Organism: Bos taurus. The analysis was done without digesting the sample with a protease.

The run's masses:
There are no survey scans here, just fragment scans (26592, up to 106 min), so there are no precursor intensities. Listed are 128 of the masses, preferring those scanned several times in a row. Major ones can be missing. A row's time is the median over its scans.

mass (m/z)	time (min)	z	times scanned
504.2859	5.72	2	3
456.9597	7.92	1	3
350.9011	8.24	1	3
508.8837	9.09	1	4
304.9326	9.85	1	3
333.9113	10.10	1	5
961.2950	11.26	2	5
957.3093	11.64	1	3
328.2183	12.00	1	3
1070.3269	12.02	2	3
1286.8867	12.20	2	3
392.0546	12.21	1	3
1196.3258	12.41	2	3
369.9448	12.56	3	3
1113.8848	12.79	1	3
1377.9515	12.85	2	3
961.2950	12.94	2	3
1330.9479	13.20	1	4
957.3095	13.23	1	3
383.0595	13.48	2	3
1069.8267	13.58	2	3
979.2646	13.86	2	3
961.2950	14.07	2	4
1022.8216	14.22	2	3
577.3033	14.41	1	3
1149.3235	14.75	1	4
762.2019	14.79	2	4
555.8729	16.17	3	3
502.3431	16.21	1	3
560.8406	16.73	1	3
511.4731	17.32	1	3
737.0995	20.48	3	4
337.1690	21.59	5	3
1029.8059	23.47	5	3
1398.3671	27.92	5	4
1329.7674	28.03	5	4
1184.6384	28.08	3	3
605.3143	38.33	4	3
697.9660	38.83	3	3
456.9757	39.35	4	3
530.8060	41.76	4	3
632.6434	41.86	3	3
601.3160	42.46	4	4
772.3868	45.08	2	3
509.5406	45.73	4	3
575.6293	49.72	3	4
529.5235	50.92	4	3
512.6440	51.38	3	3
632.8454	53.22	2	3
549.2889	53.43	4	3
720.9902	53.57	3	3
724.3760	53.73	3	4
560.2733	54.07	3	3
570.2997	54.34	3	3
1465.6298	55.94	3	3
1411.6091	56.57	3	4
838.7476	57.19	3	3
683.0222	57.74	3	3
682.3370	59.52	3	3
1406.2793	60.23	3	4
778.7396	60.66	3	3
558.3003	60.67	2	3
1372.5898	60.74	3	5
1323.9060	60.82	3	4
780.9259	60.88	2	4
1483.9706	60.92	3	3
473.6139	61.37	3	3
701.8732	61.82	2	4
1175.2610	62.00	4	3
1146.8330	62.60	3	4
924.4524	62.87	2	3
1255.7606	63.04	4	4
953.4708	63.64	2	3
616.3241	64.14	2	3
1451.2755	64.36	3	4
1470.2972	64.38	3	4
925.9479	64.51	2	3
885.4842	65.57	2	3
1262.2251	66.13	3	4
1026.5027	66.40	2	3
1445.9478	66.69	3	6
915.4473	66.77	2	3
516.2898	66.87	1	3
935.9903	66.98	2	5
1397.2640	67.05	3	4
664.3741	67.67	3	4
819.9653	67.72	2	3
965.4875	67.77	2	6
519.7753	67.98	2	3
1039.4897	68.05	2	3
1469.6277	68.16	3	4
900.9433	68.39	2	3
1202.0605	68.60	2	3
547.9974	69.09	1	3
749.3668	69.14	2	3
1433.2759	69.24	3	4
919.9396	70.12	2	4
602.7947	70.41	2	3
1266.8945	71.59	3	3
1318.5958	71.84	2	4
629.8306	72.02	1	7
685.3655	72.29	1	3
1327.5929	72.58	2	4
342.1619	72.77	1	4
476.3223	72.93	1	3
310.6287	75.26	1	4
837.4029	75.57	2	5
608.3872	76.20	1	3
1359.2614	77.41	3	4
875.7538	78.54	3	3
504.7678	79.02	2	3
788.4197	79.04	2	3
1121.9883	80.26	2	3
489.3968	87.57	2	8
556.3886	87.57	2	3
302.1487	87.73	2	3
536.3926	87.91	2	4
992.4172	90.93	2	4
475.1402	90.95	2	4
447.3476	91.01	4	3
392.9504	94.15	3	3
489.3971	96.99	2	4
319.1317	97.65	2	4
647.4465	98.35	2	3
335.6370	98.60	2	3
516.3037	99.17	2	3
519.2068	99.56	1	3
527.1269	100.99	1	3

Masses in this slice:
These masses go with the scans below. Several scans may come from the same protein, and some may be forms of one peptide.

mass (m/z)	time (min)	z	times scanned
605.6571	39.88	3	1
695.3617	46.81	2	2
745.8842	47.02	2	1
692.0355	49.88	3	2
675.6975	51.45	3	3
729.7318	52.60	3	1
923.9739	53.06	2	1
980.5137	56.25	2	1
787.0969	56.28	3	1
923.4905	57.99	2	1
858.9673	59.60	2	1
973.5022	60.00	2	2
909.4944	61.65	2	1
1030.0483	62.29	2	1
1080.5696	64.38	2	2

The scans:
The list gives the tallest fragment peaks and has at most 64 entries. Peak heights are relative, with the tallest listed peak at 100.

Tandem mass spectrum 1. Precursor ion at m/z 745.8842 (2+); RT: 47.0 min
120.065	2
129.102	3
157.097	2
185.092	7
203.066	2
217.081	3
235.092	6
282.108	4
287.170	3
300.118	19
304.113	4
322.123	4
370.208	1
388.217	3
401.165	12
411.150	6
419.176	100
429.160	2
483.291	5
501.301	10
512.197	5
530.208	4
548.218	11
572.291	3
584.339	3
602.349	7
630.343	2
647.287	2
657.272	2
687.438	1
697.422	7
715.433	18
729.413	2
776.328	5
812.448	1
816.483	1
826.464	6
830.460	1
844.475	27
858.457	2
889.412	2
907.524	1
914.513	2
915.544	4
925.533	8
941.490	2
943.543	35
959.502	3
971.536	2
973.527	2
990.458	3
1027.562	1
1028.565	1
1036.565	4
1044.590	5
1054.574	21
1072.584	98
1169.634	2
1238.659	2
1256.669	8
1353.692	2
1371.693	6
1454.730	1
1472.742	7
Assignments:
y_1 +T	120.065
y_2 +D	235.092
y_3 +S	322.123
y_4 +P	419.176
y_5 +E	548.218
y_6 +V	647.287
y_7 +E	776.328
y_8 +L	889.412
y_9 +T	990.458
b_3 +TGK	287.170
b_4 +T	388.217
b_5 +I	501.301
b_6 +T	602.349
b_7 +L	715.433
b_8 +E	844.475
b_9 +V	943.543
b_10 +E	1072.584
b_11 +P	1169.634
b_12 +S	1256.669
b_13 +D	1371.693
y_2-H2O	217.081
y_3-H2O	304.113
y_4-H2O	401.165
y_5-H2O	530.208
b_4-H2O	370.208
b_5-H2O	483.291
b_6-H2O	584.339
b_7-H2O	697.422
b_8-H2O	826.464
b_9-H2O	925.533
b_10-H2O	1054.574
b_12-H2O	1238.659
b_13-H2O	1353.692
a_7	687.438
a_8	816.483
a_9	915.544
a_10	1044.590
internal PS-CO	157.097
internal PS	185.092
internal SD	203.066
internal PSD-H2O	282.108
internal PSD	300.118
internal EPSD	429.160
Ranking:
- TGKTITLEVEPSDT [99%]

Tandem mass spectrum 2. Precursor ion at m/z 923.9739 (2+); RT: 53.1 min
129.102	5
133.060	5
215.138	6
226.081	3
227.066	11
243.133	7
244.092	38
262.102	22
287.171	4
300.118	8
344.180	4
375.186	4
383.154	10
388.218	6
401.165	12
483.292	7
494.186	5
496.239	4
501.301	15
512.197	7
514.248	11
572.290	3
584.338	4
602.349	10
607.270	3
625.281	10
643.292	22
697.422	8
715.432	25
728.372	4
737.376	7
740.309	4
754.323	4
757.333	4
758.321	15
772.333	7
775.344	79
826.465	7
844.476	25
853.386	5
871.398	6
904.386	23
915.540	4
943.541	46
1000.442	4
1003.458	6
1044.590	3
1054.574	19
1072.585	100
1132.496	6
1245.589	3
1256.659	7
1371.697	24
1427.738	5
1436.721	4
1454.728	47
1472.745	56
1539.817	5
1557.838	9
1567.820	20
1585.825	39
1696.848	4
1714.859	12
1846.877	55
Relative to scan 1, the neutral mass is about 356.18 Da heavier. Shared peaks include scan 1's b_5, b_6, b_7, b_8, b_9, b_10, b_12 and b_13. Shifted by that mass: scan 1's y_4 to 775.344 (y_7 here), y_5 to 904.386 (y_8 here), y_6 to 1003.458 (y_9 here), y_7 to 1132.496 (y_10 here), y_8 to 1245.589 (y_11 here).
Assignments:
y_1 +N	133.060
y_2 +E	262.102
y_3 +I	375.186
y_7	775.344
y_8 +E	904.386
y_9 +V	1003.458
y_10 +E	1132.496
y_11 +L	1245.589
b_3 +TGK	287.171
b_4 +T	388.218
b_5 +I	501.301
b_6 +T	602.349
b_7 +L	715.432
b_8 +E	844.476
b_9 +V	943.541
b_10 +E	1072.585
b_12 +PS	1256.659
b_13 +D	1371.697
b_14 +T	1472.745
b_15 +I	1585.825
b_16 +E	1714.859
y_2-H2O	244.092
y_7-H2O	757.333
y_7-NH3	758.321
b_5-H2O	483.292
b_6-H2O	584.338
b_7-H2O	697.422
b_8-H2O	826.465
b_10-H2O	1054.574
b_14-H2O	1454.728
b_15-H2O	1567.820
b_16-H2O	1696.848
a_10	1044.590
a_15	1557.838
internal TI	215.138
internal LE	243.133
internal PSD	300.118
internal TLE	344.180
internal PSDT	401.165
internal PSDTI	514.248
internal PSDTIE	643.292
Ranking:
- TGKTITLEVEPSDTIEN [99%]

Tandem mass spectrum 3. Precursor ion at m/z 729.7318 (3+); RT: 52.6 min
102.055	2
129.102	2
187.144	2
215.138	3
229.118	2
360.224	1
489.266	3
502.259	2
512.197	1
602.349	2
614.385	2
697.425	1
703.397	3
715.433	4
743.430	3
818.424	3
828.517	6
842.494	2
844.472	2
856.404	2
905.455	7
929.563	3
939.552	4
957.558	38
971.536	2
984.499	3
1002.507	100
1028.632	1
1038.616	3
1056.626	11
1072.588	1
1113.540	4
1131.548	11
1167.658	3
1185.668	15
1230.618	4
Assignments:
y_3 +NVK	360.224
y_4 +E	489.266
y_5 +I	602.349
y_6 +T	703.397
y_7 +D	818.424
y_8 +S	905.455
y_9 +P	1002.507
y_10 +E	1131.548
y_11 +V	1230.618
b_2 +LT	215.138
b_6	614.385
b_7 +T	715.433
b_8 +L	828.517
b_9 +E	957.558
b_10 +V	1056.626
b_11 +E	1185.668
y_1-H2O	129.102
y_9-H2O	984.499
y_10-H2O	1113.540
b_7-H2O	697.425
b_9-H2O	939.552
b_10-H2O	1038.616
b_11-H2O	1167.658
a_2	187.144
a_9	929.563
a_10	1028.632
internal EV	229.118
E immonium	102.055
Ranking:
- LTGKTITLEVEPSDTIENVK [99%]

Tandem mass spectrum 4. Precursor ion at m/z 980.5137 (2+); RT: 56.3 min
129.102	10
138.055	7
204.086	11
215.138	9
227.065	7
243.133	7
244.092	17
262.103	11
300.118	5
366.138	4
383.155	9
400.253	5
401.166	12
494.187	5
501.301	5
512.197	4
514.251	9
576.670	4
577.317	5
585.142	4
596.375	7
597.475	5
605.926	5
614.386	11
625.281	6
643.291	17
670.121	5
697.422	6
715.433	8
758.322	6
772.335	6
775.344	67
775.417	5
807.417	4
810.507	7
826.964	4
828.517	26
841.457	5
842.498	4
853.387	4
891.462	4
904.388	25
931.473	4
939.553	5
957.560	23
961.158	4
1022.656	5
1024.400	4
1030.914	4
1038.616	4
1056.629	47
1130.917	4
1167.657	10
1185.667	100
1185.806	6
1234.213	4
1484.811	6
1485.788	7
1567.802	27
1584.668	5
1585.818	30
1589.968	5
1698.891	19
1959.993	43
Against scan 2, this peptide measures about 113.08 Da heavier. Shared peaks include that scan's y_2, y_7 and y_8. Shifted by that mass: scan 2's b_3 to 400.253 (b_4 here), b_4 to 501.301 (b_5 here), b_5 to 614.386 (b_6 here), b_6 to 715.433 (b_7 here), b_7 to 828.517 (b_8 here).
Assignments:
y_2 +EN	262.103
y_7	775.344
y_8 +E	904.388
b_2 +LT	215.138
b_4 +GK	400.253
b_5 +T	501.301
b_6 +I	614.386
b_7 +T	715.433
b_8 +L	828.517
b_9 +E	957.560
b_10 +V	1056.629
b_11 +E	1185.667
b_15	1585.818
y_2-H2O	244.092
y_7-NH3	758.322
b_6-H2O	596.375
b_7-H2O	697.422
b_8-H2O	810.507
b_9-H2O	939.553
b_10-H2O	1038.616
b_11-H2O	1167.657
internal LE	243.133
internal PSD	300.118
internal PSDT	401.166
internal PSDTI	514.251
internal PSDTIE	643.291
Ranking:
- LTGKTITLEVEPSDTIEN [99%]

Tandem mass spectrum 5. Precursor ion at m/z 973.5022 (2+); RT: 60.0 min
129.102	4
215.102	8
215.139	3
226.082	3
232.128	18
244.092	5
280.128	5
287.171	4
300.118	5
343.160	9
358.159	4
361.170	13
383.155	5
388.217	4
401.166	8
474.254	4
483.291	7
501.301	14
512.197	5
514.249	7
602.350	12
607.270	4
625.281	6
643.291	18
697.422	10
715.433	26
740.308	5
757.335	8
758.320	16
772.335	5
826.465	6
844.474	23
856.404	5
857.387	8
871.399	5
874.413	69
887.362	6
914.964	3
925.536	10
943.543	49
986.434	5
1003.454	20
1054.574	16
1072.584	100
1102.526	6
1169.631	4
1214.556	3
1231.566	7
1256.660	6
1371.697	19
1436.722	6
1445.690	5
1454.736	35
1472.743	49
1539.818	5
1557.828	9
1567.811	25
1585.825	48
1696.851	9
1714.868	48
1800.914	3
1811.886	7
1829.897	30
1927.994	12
Against scan 2, the neutral mass is about 99.06 Da heavier. Shared peaks include that scan's b_8, b_9, b_10, b_12, b_13, b_14, b_15 and b_16. Shifted by that mass: that scan's y_3 to 474.254 (y_4 here), y_7 to 874.413 (y_8 here), y_8 to 1003.454 (y_9 here), y_9 to 1102.526 (y_10 here), y_10 to 1231.566 (y_11 here).
Assignments:
y_2 +NV	232.128
y_3 +E	361.170
y_4 +I	474.254
y_8	874.413
y_9 +E	1003.454
y_10 +V	1102.526
y_11 +E	1231.566
y_13 +TL	1445.690
b_3 +TGK	287.171
b_4 +T	388.217
b_5 +I	501.301
b_6 +T	602.350
b_7 +L	715.433
b_8 +E	844.474
b_9 +V	943.543
b_10 +E	1072.584
b_11 +P	1169.631
b_12 +S	1256.660
b_13 +D	1371.697
b_14 +T	1472.743
b_15 +I	1585.825
b_16 +E	1714.868
b_17++ +N	914.964
y_2-NH3	215.102
y_3-H2O	343.160
y_8-H2O	856.404
y_8-NH3	857.387
y_9-NH3	986.434
b_5-H2O	483.291
b_7-H2O	697.422
b_8-H2O	826.465
b_9-H2O	925.536
b_10-H2O	1054.574
b_14-H2O	1454.736
b_15-H2O	1567.811
b_16-H2O	1696.851
b_17-NH3	1811.886
a_15	1557.828
internal TI	215.139
internal EN-H2O	226.082
internal EN	244.092
internal PSD	300.118
internal EVE	358.159
internal PSDT	401.166
internal PSDTI	514.249
internal PSDTIE	643.291
Ranking:
- TGKTITLEVEPSDTIENV [99%]

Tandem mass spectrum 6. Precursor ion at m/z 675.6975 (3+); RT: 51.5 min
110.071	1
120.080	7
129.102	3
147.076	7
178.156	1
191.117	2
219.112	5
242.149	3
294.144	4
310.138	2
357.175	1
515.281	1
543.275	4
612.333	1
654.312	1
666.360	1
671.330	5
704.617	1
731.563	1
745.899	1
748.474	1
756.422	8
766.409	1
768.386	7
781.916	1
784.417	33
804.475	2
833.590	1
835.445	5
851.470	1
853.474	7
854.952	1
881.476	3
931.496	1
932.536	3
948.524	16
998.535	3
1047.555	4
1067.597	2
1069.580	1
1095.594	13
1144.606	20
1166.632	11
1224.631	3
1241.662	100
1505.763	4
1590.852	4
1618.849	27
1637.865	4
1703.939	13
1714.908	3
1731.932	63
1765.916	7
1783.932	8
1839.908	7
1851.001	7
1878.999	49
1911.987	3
Assignments:
y_2 +AG	147.076
y_3 +F	294.144
y_7	804.475
y_8 +Q	932.536
y_9 +D	1047.555
y_10 +P	1144.606
y_11 +P	1241.662
y_16	1783.932
y_17 +Q	1911.987
b_2 +IQ	242.149
b_3 +D	357.175
b_6 +KEG	671.330
b_7 +I	784.417
b_8 +P	881.476
b_13	1505.763
b_14 +L	1618.849
b_15 +I	1731.932
b_16 +F	1878.999
y_9-H2O++	515.281
y_11-NH3	1224.631
y_11-H2O++	612.333
y_16-H2O	1765.916
b_6-NH3	654.312
b_7-H2O	766.409
b_15-NH3	1714.908
b_16-NH3++	931.496
a_7	756.422
a_8	853.474
a_14	1590.852
a_15	1703.939
a_16	1851.001
internal FA-CO	191.117
internal FA	219.112
internal PPD	310.138
F immonium	120.080
Ranking:
- IQDKEGIPPDQQRLIFAG [99%]

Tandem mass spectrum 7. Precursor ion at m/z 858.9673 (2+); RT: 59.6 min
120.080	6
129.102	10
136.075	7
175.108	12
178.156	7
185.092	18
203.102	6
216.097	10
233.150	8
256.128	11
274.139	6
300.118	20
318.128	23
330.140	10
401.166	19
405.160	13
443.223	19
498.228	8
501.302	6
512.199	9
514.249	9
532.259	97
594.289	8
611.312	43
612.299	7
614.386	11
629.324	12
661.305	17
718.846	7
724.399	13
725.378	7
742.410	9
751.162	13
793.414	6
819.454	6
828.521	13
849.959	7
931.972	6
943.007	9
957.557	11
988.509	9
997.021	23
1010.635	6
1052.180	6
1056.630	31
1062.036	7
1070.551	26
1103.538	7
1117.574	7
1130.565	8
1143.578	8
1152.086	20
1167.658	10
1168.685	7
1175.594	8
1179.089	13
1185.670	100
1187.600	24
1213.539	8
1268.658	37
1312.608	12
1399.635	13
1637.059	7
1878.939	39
Against scan 4, this peptide measures about 243.09 Da lighter. The peaks in common include scan 4's b_5, b_6, b_8, b_9, b_10 and b_11. Shifted by that mass: that scan's y_7 to 532.259 (y_5 here), y_8 to 661.305 (y_6 here).
Assignments:
y_2 +TI	233.150
y_5 +PSD	532.259
y_6 +E	661.305
y_10	1103.538
b_5	501.302
b_6 +I	614.386
b_8 +TL	828.521
b_9 +E	957.557
b_10 +V	1056.630
b_11 +E	1185.670
b_15++	793.414
y_5-H2O	514.249
b_11-H2O	1167.658
prec-H2O++	849.959
internal PSD	300.118
internal PSDT	401.166
Ranking:
- LTGKTITLEVEPSDTI [99%]

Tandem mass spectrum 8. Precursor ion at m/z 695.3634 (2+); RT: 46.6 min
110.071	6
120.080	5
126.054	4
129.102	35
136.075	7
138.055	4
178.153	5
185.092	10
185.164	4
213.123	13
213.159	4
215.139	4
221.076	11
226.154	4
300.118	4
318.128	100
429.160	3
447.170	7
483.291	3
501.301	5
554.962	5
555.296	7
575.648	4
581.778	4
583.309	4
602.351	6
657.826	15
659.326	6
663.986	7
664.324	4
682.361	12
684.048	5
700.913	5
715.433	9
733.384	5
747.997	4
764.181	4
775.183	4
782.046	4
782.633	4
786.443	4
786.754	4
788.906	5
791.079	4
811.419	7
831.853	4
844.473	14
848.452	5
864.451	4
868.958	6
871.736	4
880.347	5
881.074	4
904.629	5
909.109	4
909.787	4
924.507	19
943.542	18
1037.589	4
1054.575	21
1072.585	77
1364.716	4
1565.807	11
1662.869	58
Relative to scan 1, the neutral mass is about 101.04 Da lighter. Recurring here: scan 1's b_5, b_6, b_7, b_8, b_9 and b_10. Shifted by that mass: scan 1's y_3 to 221.076 (y_2 here), y_4 to 318.128 (y_3 here), y_5 to 447.170 (y_4 here).
Assignments:
y_2 +SD	221.076
y_3 +P	318.128
y_4 +E	447.170
b_5	501.301
b_6 +T	602.351
b_7 +L	715.433
b_8 +E	844.473
b_9 +V	943.542
b_10 +E	1072.585
y_3-H2O	300.118
y_4-H2O	429.160
b_5-H2O	483.291
b_10-H2O	1054.575
internal PS	185.092
internal TI	215.139
Ranking:
- TGKTITLEVEPSD [99%]

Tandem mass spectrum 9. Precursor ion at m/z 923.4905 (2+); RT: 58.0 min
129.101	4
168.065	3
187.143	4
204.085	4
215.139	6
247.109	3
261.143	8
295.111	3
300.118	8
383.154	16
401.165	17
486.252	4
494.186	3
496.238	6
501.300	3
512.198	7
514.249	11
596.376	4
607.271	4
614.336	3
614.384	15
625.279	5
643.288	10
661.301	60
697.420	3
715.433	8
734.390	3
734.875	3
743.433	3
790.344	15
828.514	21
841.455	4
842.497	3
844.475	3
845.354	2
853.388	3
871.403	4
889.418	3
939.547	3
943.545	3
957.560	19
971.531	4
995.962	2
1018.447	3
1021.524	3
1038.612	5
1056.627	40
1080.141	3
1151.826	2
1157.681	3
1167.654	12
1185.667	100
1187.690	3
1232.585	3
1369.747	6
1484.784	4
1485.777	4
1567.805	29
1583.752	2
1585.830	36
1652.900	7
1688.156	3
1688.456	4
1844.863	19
Compared with scan 4, this peptide measures about 114.05 Da lighter. The peaks in common include that scan's b_5, b_6, b_7, b_8, b_9, b_10, b_11 and b_15. Moved by the same mass: scan 4's y_7 to 661.301 (y_6 here), y_8 to 790.344 (y_7 here).
Assignments:
y_2 +IE	261.143
y_6	661.301
y_7 +E	790.344
y_8 +V	889.418
y_9 +E	1018.447
y_11 +TL	1232.585
b_2 +LT	215.139
b_5 +GKT	501.300
b_6 +I	614.384
b_7 +T	715.433
b_8 +L	828.514
b_9 +E	957.560
b_10 +V	1056.627
b_11 +E	1185.667
b_13 +PS	1369.747
b_14 +D	1484.784
b_15 +T	1585.830
y_6-H2O	643.288
y_8-H2O	871.403
b_6-H2O	596.376
b_7-H2O	697.420
b_9-H2O	939.547
b_10-H2O	1038.612
b_11-H2O	1167.654
b_14-NH3++	734.390
b_15-H2O	1567.805
b_16-NH3++	841.455
a_2	187.143
a_11	1157.681
internal PSD	300.118
internal PSDT	401.165
internal PSDTI	514.249
b_14 isotope	1485.777
Ranking:
- LTGKTITLEVEPSDTIE [99%]

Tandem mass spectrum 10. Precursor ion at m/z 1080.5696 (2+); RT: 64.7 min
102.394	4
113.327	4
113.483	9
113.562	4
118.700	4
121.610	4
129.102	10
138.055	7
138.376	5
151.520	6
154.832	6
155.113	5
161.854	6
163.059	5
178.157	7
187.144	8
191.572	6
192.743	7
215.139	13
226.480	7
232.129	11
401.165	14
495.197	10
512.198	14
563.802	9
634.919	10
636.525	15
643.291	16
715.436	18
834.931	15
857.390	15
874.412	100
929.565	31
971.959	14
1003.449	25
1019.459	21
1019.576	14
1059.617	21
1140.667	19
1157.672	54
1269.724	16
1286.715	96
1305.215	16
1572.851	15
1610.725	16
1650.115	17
Compared with scan 5, the neutral mass is about 214.13 Da heavier. Shared peaks include scan 5's y_2, y_8 and y_9. Shifted by that mass: that scan's b_5 to 715.436 (b_7 here), b_7 to 929.565 (b_9 here), b_9 to 1157.672 (b_11 here), b_10 to 1286.715 (b_12 here).
Assignments:
y_2 +NV	232.129
y_8	874.412
y_9 +E	1003.449
b_2 +TL	215.139
b_7	715.436
b_9 +TL	929.565
b_11 +EV	1157.672
b_12 +E	1286.715
y_8-NH3	857.390
b_16-H2O++	834.931
a_2	187.144
internal PSDT	401.165
internal PSDTIE	643.291
Ranking:
- TLTGKTITLEVEPSDTIENV [90%]

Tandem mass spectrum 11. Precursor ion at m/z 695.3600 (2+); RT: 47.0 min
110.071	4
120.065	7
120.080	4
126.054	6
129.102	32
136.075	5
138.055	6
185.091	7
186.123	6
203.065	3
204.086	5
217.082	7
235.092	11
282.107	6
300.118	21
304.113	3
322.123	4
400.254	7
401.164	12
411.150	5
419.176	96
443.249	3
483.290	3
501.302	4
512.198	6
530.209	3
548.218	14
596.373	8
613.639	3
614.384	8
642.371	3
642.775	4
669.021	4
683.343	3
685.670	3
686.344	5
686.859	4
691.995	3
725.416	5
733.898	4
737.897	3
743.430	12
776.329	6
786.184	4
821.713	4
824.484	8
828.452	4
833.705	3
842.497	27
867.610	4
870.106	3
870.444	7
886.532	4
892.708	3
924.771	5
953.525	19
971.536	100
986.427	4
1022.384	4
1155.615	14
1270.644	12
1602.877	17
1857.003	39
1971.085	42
Compared with scan 1, the neutral mass is about 101.05 Da lighter. The peaks in common include that scan's y_1, y_2, y_3, y_4, y_5 and y_7. Shifted by that mass: scan 1's b_3 to 186.123 (b_2 here), b_5 to 400.254 (b_4 here), b_6 to 501.302 (b_5 here), b_7 to 614.384 (b_6 here), b_8 to 743.430 (b_7 here).
Assignments:
y_1 +T	120.065
y_2 +D	235.092
y_3 +S	322.123
y_4 +P	419.176
y_5 +E	548.218
y_7 +EV	776.329
b_2 +GK	186.123
b_4 +TI	400.254
b_5 +T	501.302
b_6 +L	614.384
b_7 +E	743.430
b_8 +V	842.497
b_9 +E	971.536
b_11 +PS	1155.615
b_12 +D	1270.644
y_2-H2O	217.082
y_3-H2O	304.113
y_4-H2O	401.164
y_5-H2O	530.209
b_5-H2O	483.290
b_6-H2O	596.373
b_7-H2O	725.416
b_8-H2O	824.484
b_9-H2O	953.525
prec-H2O++	686.344
internal PS	185.091
internal SD	203.065
internal PSD-H2O	282.107
internal PSD	300.118
internal TLEV	443.249
Ranking:
- GKTITLEVEPSDT [99%]

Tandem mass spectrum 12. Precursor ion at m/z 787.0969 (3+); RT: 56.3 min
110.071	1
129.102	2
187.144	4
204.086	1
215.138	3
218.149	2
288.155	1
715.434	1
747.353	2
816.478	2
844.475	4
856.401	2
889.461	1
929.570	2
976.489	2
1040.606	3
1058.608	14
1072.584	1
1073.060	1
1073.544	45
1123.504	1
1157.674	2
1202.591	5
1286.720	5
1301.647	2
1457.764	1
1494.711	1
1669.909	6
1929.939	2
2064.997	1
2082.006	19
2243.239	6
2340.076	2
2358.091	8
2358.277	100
Against scan 10, the neutral mass is about 199.14 Da heavier. Shared peaks include scan 10's b_2, b_7, b_9, b_11 and b_12. Shifted by that mass: that scan's y_8 to 1073.544 (y_10 here), y_9 to 1202.591 (y_11 here).
Assignments:
y_2 +KA	218.149
y_8	889.461
y_9 +S	976.489
y_10 +P	1073.544
y_11 +E	1202.591
y_12 +V	1301.647
y_20++	1073.060
b_2 +TL	215.138
b_7	715.434
b_8 +T	816.478
b_9 +L	929.570
b_10 +E	1058.608
b_11 +V	1157.674
b_12 +E	1286.720
b_10-H2O	1040.606
a_2	187.144
Ranking:
- TLTGKTITLEVEPSDTIENVKA [90%]

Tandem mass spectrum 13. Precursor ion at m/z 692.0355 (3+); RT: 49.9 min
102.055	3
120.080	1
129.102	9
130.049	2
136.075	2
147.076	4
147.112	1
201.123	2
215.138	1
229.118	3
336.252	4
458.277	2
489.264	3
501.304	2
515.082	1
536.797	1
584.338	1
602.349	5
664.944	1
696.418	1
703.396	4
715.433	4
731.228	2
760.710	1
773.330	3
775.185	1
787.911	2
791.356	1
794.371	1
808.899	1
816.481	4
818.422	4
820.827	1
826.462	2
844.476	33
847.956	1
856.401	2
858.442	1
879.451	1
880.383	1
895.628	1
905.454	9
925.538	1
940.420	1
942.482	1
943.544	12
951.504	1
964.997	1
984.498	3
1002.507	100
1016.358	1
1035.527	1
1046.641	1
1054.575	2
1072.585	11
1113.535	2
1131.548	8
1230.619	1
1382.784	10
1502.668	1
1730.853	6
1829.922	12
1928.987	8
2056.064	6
Compared with scan 3, this peptide measures about 113.09 Da lighter. Recurring here: scan 3's y_4, y_6, y_7, y_8, y_9, y_10 and y_11. Moved by the same mass: that scan's b_6 to 501.304 (b_5 here), b_7 to 602.349 (b_6 here), b_8 to 715.433 (b_7 here), b_9 to 844.476 (b_8 here), b_10 to 943.544 (b_9 here).
Assignments:
y_1 +K	147.112
y_4 +ENV	489.264
y_6 +TI	703.396
y_7 +D	818.422
y_8 +S	905.454
y_9 +P	1002.507
y_10 +E	1131.548
y_11 +V	1230.619
b_5	501.304
b_6 +T	602.349
b_7 +L	715.433
b_8 +E	844.476
b_9 +V	943.544
b_10 +E	1072.585
b_10++	536.797
y_1-H2O	129.102
y_9-H2O	984.498
y_10-H2O	1113.535
b_6-H2O	584.338
b_8-H2O	826.462
b_9-H2O	925.538
b_10-H2O	1054.575
a_8	816.481
internal EV-CO	201.123
internal TI	215.138
internal EV	229.118
E immonium	102.055
Ranking:
- TGKTITLEVEPSDTIENVK [98%]

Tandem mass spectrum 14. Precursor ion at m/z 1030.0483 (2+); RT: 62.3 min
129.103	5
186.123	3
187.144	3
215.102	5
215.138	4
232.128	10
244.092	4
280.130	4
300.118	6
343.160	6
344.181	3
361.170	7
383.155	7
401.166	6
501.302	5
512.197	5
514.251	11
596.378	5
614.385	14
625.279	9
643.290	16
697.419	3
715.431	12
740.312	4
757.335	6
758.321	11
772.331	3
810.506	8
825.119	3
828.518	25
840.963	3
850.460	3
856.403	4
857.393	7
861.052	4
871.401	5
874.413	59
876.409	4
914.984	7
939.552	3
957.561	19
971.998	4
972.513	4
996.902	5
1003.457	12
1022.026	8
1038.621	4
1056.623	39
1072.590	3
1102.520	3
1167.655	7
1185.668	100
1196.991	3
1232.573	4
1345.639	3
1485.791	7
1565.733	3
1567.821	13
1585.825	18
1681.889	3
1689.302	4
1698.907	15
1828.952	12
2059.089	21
Relative to scan 4, the neutral mass is about 99.07 Da heavier. Recurring here: scan 4's b_5, b_6, b_7, b_8, b_9, b_10, b_11 and b_15. Moved by the same mass: that scan's y_2 to 361.170 (y_3 here), y_7 to 874.413 (y_8 here), y_8 to 1003.457 (y_9 here).
Assignments:
y_2 +NV	232.128
y_3 +E	361.170
y_8	874.413
y_9 +E	1003.457
y_10 +V	1102.520
b_2 +LT	215.138
b_5 +GKT	501.302
b_6 +I	614.385
b_7 +T	715.431
b_8 +L	828.518
b_9 +E	957.561
b_10 +V	1056.623
b_11 +E	1185.668
b_15	1585.825
b_16 +I	1698.907
y_2-NH3	215.102
y_3-H2O	343.160
y_8-H2O	856.403
y_8-NH3	857.393
b_6-H2O	596.378
b_7-H2O	697.419
b_8-H2O	810.506
b_9-H2O	939.552
b_10-H2O	1038.621
b_11-H2O	1167.655
b_15-H2O	1567.821
b_16-NH3	1681.889
a_2	187.144
internal GK	186.123
internal EN	244.092
internal PSD	300.118
internal TLE	344.181
internal PSDT	401.166
internal PSDTI	514.251
internal PSDTIE	643.290
Ranking:
- LTGKTITLEVEPSDTIENV [99%]

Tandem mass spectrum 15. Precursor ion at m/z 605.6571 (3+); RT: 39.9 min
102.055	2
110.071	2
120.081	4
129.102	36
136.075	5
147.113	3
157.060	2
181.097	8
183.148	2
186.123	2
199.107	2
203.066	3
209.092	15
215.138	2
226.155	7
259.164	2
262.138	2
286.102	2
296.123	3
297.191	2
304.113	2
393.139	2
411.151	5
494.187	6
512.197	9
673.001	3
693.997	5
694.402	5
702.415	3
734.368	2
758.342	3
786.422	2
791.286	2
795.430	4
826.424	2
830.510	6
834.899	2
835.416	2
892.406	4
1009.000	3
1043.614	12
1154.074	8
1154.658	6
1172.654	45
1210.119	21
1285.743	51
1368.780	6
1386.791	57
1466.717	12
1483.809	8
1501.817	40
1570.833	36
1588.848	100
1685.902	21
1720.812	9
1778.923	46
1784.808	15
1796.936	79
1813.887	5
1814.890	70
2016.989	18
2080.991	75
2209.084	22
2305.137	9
Assignments:
y_1 +K	147.113
y_2 +D	262.138
y_6	702.415
y_7 +K	830.510
y_9 +NV	1043.614
y_10 +E	1172.654
y_11 +I	1285.743
y_12 +T	1386.791
y_13 +D	1501.817
y_14 +S	1588.848
y_15 +P	1685.902
y_1-H2O	129.102
y_10-H2O	1154.658
y_12-H2O	1368.780
y_13-H2O	1483.809
y_14-H2O	1570.833
y_14-NH3++	786.422
b_2-H2O	209.092
b_3-H2O	296.123
b_4-H2O	411.151
b_5-H2O	512.197
a_1	102.055
a_2	199.107
internal SD	203.066
internal TI	215.138
internal SDT-H2O	286.102
internal SDT	304.113
Ranking:
- EPSDTIENVKAKIQDK [95%]

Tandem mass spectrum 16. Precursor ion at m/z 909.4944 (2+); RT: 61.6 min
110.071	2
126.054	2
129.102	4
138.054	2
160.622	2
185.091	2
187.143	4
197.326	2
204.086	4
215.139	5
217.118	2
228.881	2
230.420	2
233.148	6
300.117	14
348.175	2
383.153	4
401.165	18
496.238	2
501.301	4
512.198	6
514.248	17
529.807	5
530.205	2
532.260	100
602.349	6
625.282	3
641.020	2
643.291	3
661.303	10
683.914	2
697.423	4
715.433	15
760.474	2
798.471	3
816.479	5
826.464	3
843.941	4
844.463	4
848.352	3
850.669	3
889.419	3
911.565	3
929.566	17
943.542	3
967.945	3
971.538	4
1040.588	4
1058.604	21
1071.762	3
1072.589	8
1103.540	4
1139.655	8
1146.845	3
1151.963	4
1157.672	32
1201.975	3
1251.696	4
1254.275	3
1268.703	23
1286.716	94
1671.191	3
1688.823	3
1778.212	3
Compared with scan 7, the neutral mass is about 101.05 Da heavier. Shared peaks include scan 7's y_2, y_5, y_6 and y_10. Moved by the same mass: that scan's b_5 to 602.349 (b_6 here), b_6 to 715.433 (b_7 here), b_8 to 929.566 (b_9 here), b_9 to 1058.604 (b_10 here), b_10 to 1157.672 (b_11 here).
Assignments:
y_2 +TI	233.148
y_3 +D	348.175
y_5 +PS	532.260
y_6 +E	661.303
y_8 +EV	889.419
y_10 +TL	1103.540
b_2 +TL	215.139
b_5 +TGK	501.301
b_6 +T	602.349
b_7 +I	715.433
b_8 +T	816.479
b_9 +L	929.566
b_10 +E	1058.604
b_10++	529.807
b_11 +V	1157.672
b_12 +E	1286.716
b_16++	843.941
y_5-H2O	514.248
y_6-H2O	643.291
b_7-H2O	697.423
b_8-H2O	798.471
b_10-H2O	1040.588
b_11-H2O	1139.655
b_12-H2O	1268.703
a_2	187.143
internal PS	185.091
internal PSD	300.117
internal PSDT	401.165
Ranking:
- TLTGKTITLEVEPSDTI [99%]

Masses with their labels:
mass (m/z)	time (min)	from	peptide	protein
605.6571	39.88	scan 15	EPSDTIENVKAKIQDK	UBA52 (or a close relative)
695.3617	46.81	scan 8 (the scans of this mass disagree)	TGKTITLEVEPSD	UBA52 (or a close relative)
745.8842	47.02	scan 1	TGKTITLEVEPSDT	UBA52 (or a close relative)
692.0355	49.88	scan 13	TGKTITLEVEPSDTIENVK	UBA52 (or a close relative)
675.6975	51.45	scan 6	IQDKEGIPPDQQRLIFAG	UBA52 (or a close relative)
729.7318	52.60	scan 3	LTGKTITLEVEPSDTIENVK	UBA52 (or a close relative)
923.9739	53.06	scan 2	TGKTITLEVEPSDTIEN	UBA52 (or a close relative)
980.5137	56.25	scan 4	LTGKTITLEVEPSDTIEN	UBA52 (or a close relative)
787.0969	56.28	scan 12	TLTGKTITLEVEPSDTIENVKA	UBA52 (or a close relative)
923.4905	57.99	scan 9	LTGKTITLEVEPSDTIE	UBA52 (or a close relative)
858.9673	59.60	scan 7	LTGKTITLEVEPSDTI	UBA52 (or a close relative)
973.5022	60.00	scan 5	TGKTITLEVEPSDTIENV	UBA52 (or a close relative)
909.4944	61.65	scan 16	TLTGKTITLEVEPSDTI	UBA52 (or a close relative)
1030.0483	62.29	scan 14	LTGKTITLEVEPSDTIENV	UBA52 (or a close relative)
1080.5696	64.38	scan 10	TLTGKTITLEVEPSDTIENV	UBA52 (or a close relative)

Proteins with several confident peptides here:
- Scans 1, 2, 3, 4, 5, 6, 7, 8, 9, 10, 11, 12, 13, 14, 15 and 16: 16 peptides of Ubiquitin-ribosomal protein eL40 fusion protein (UBA52, P63048). These scans cover residues 7-47 of its 128 residues. Each could also come from a close relative.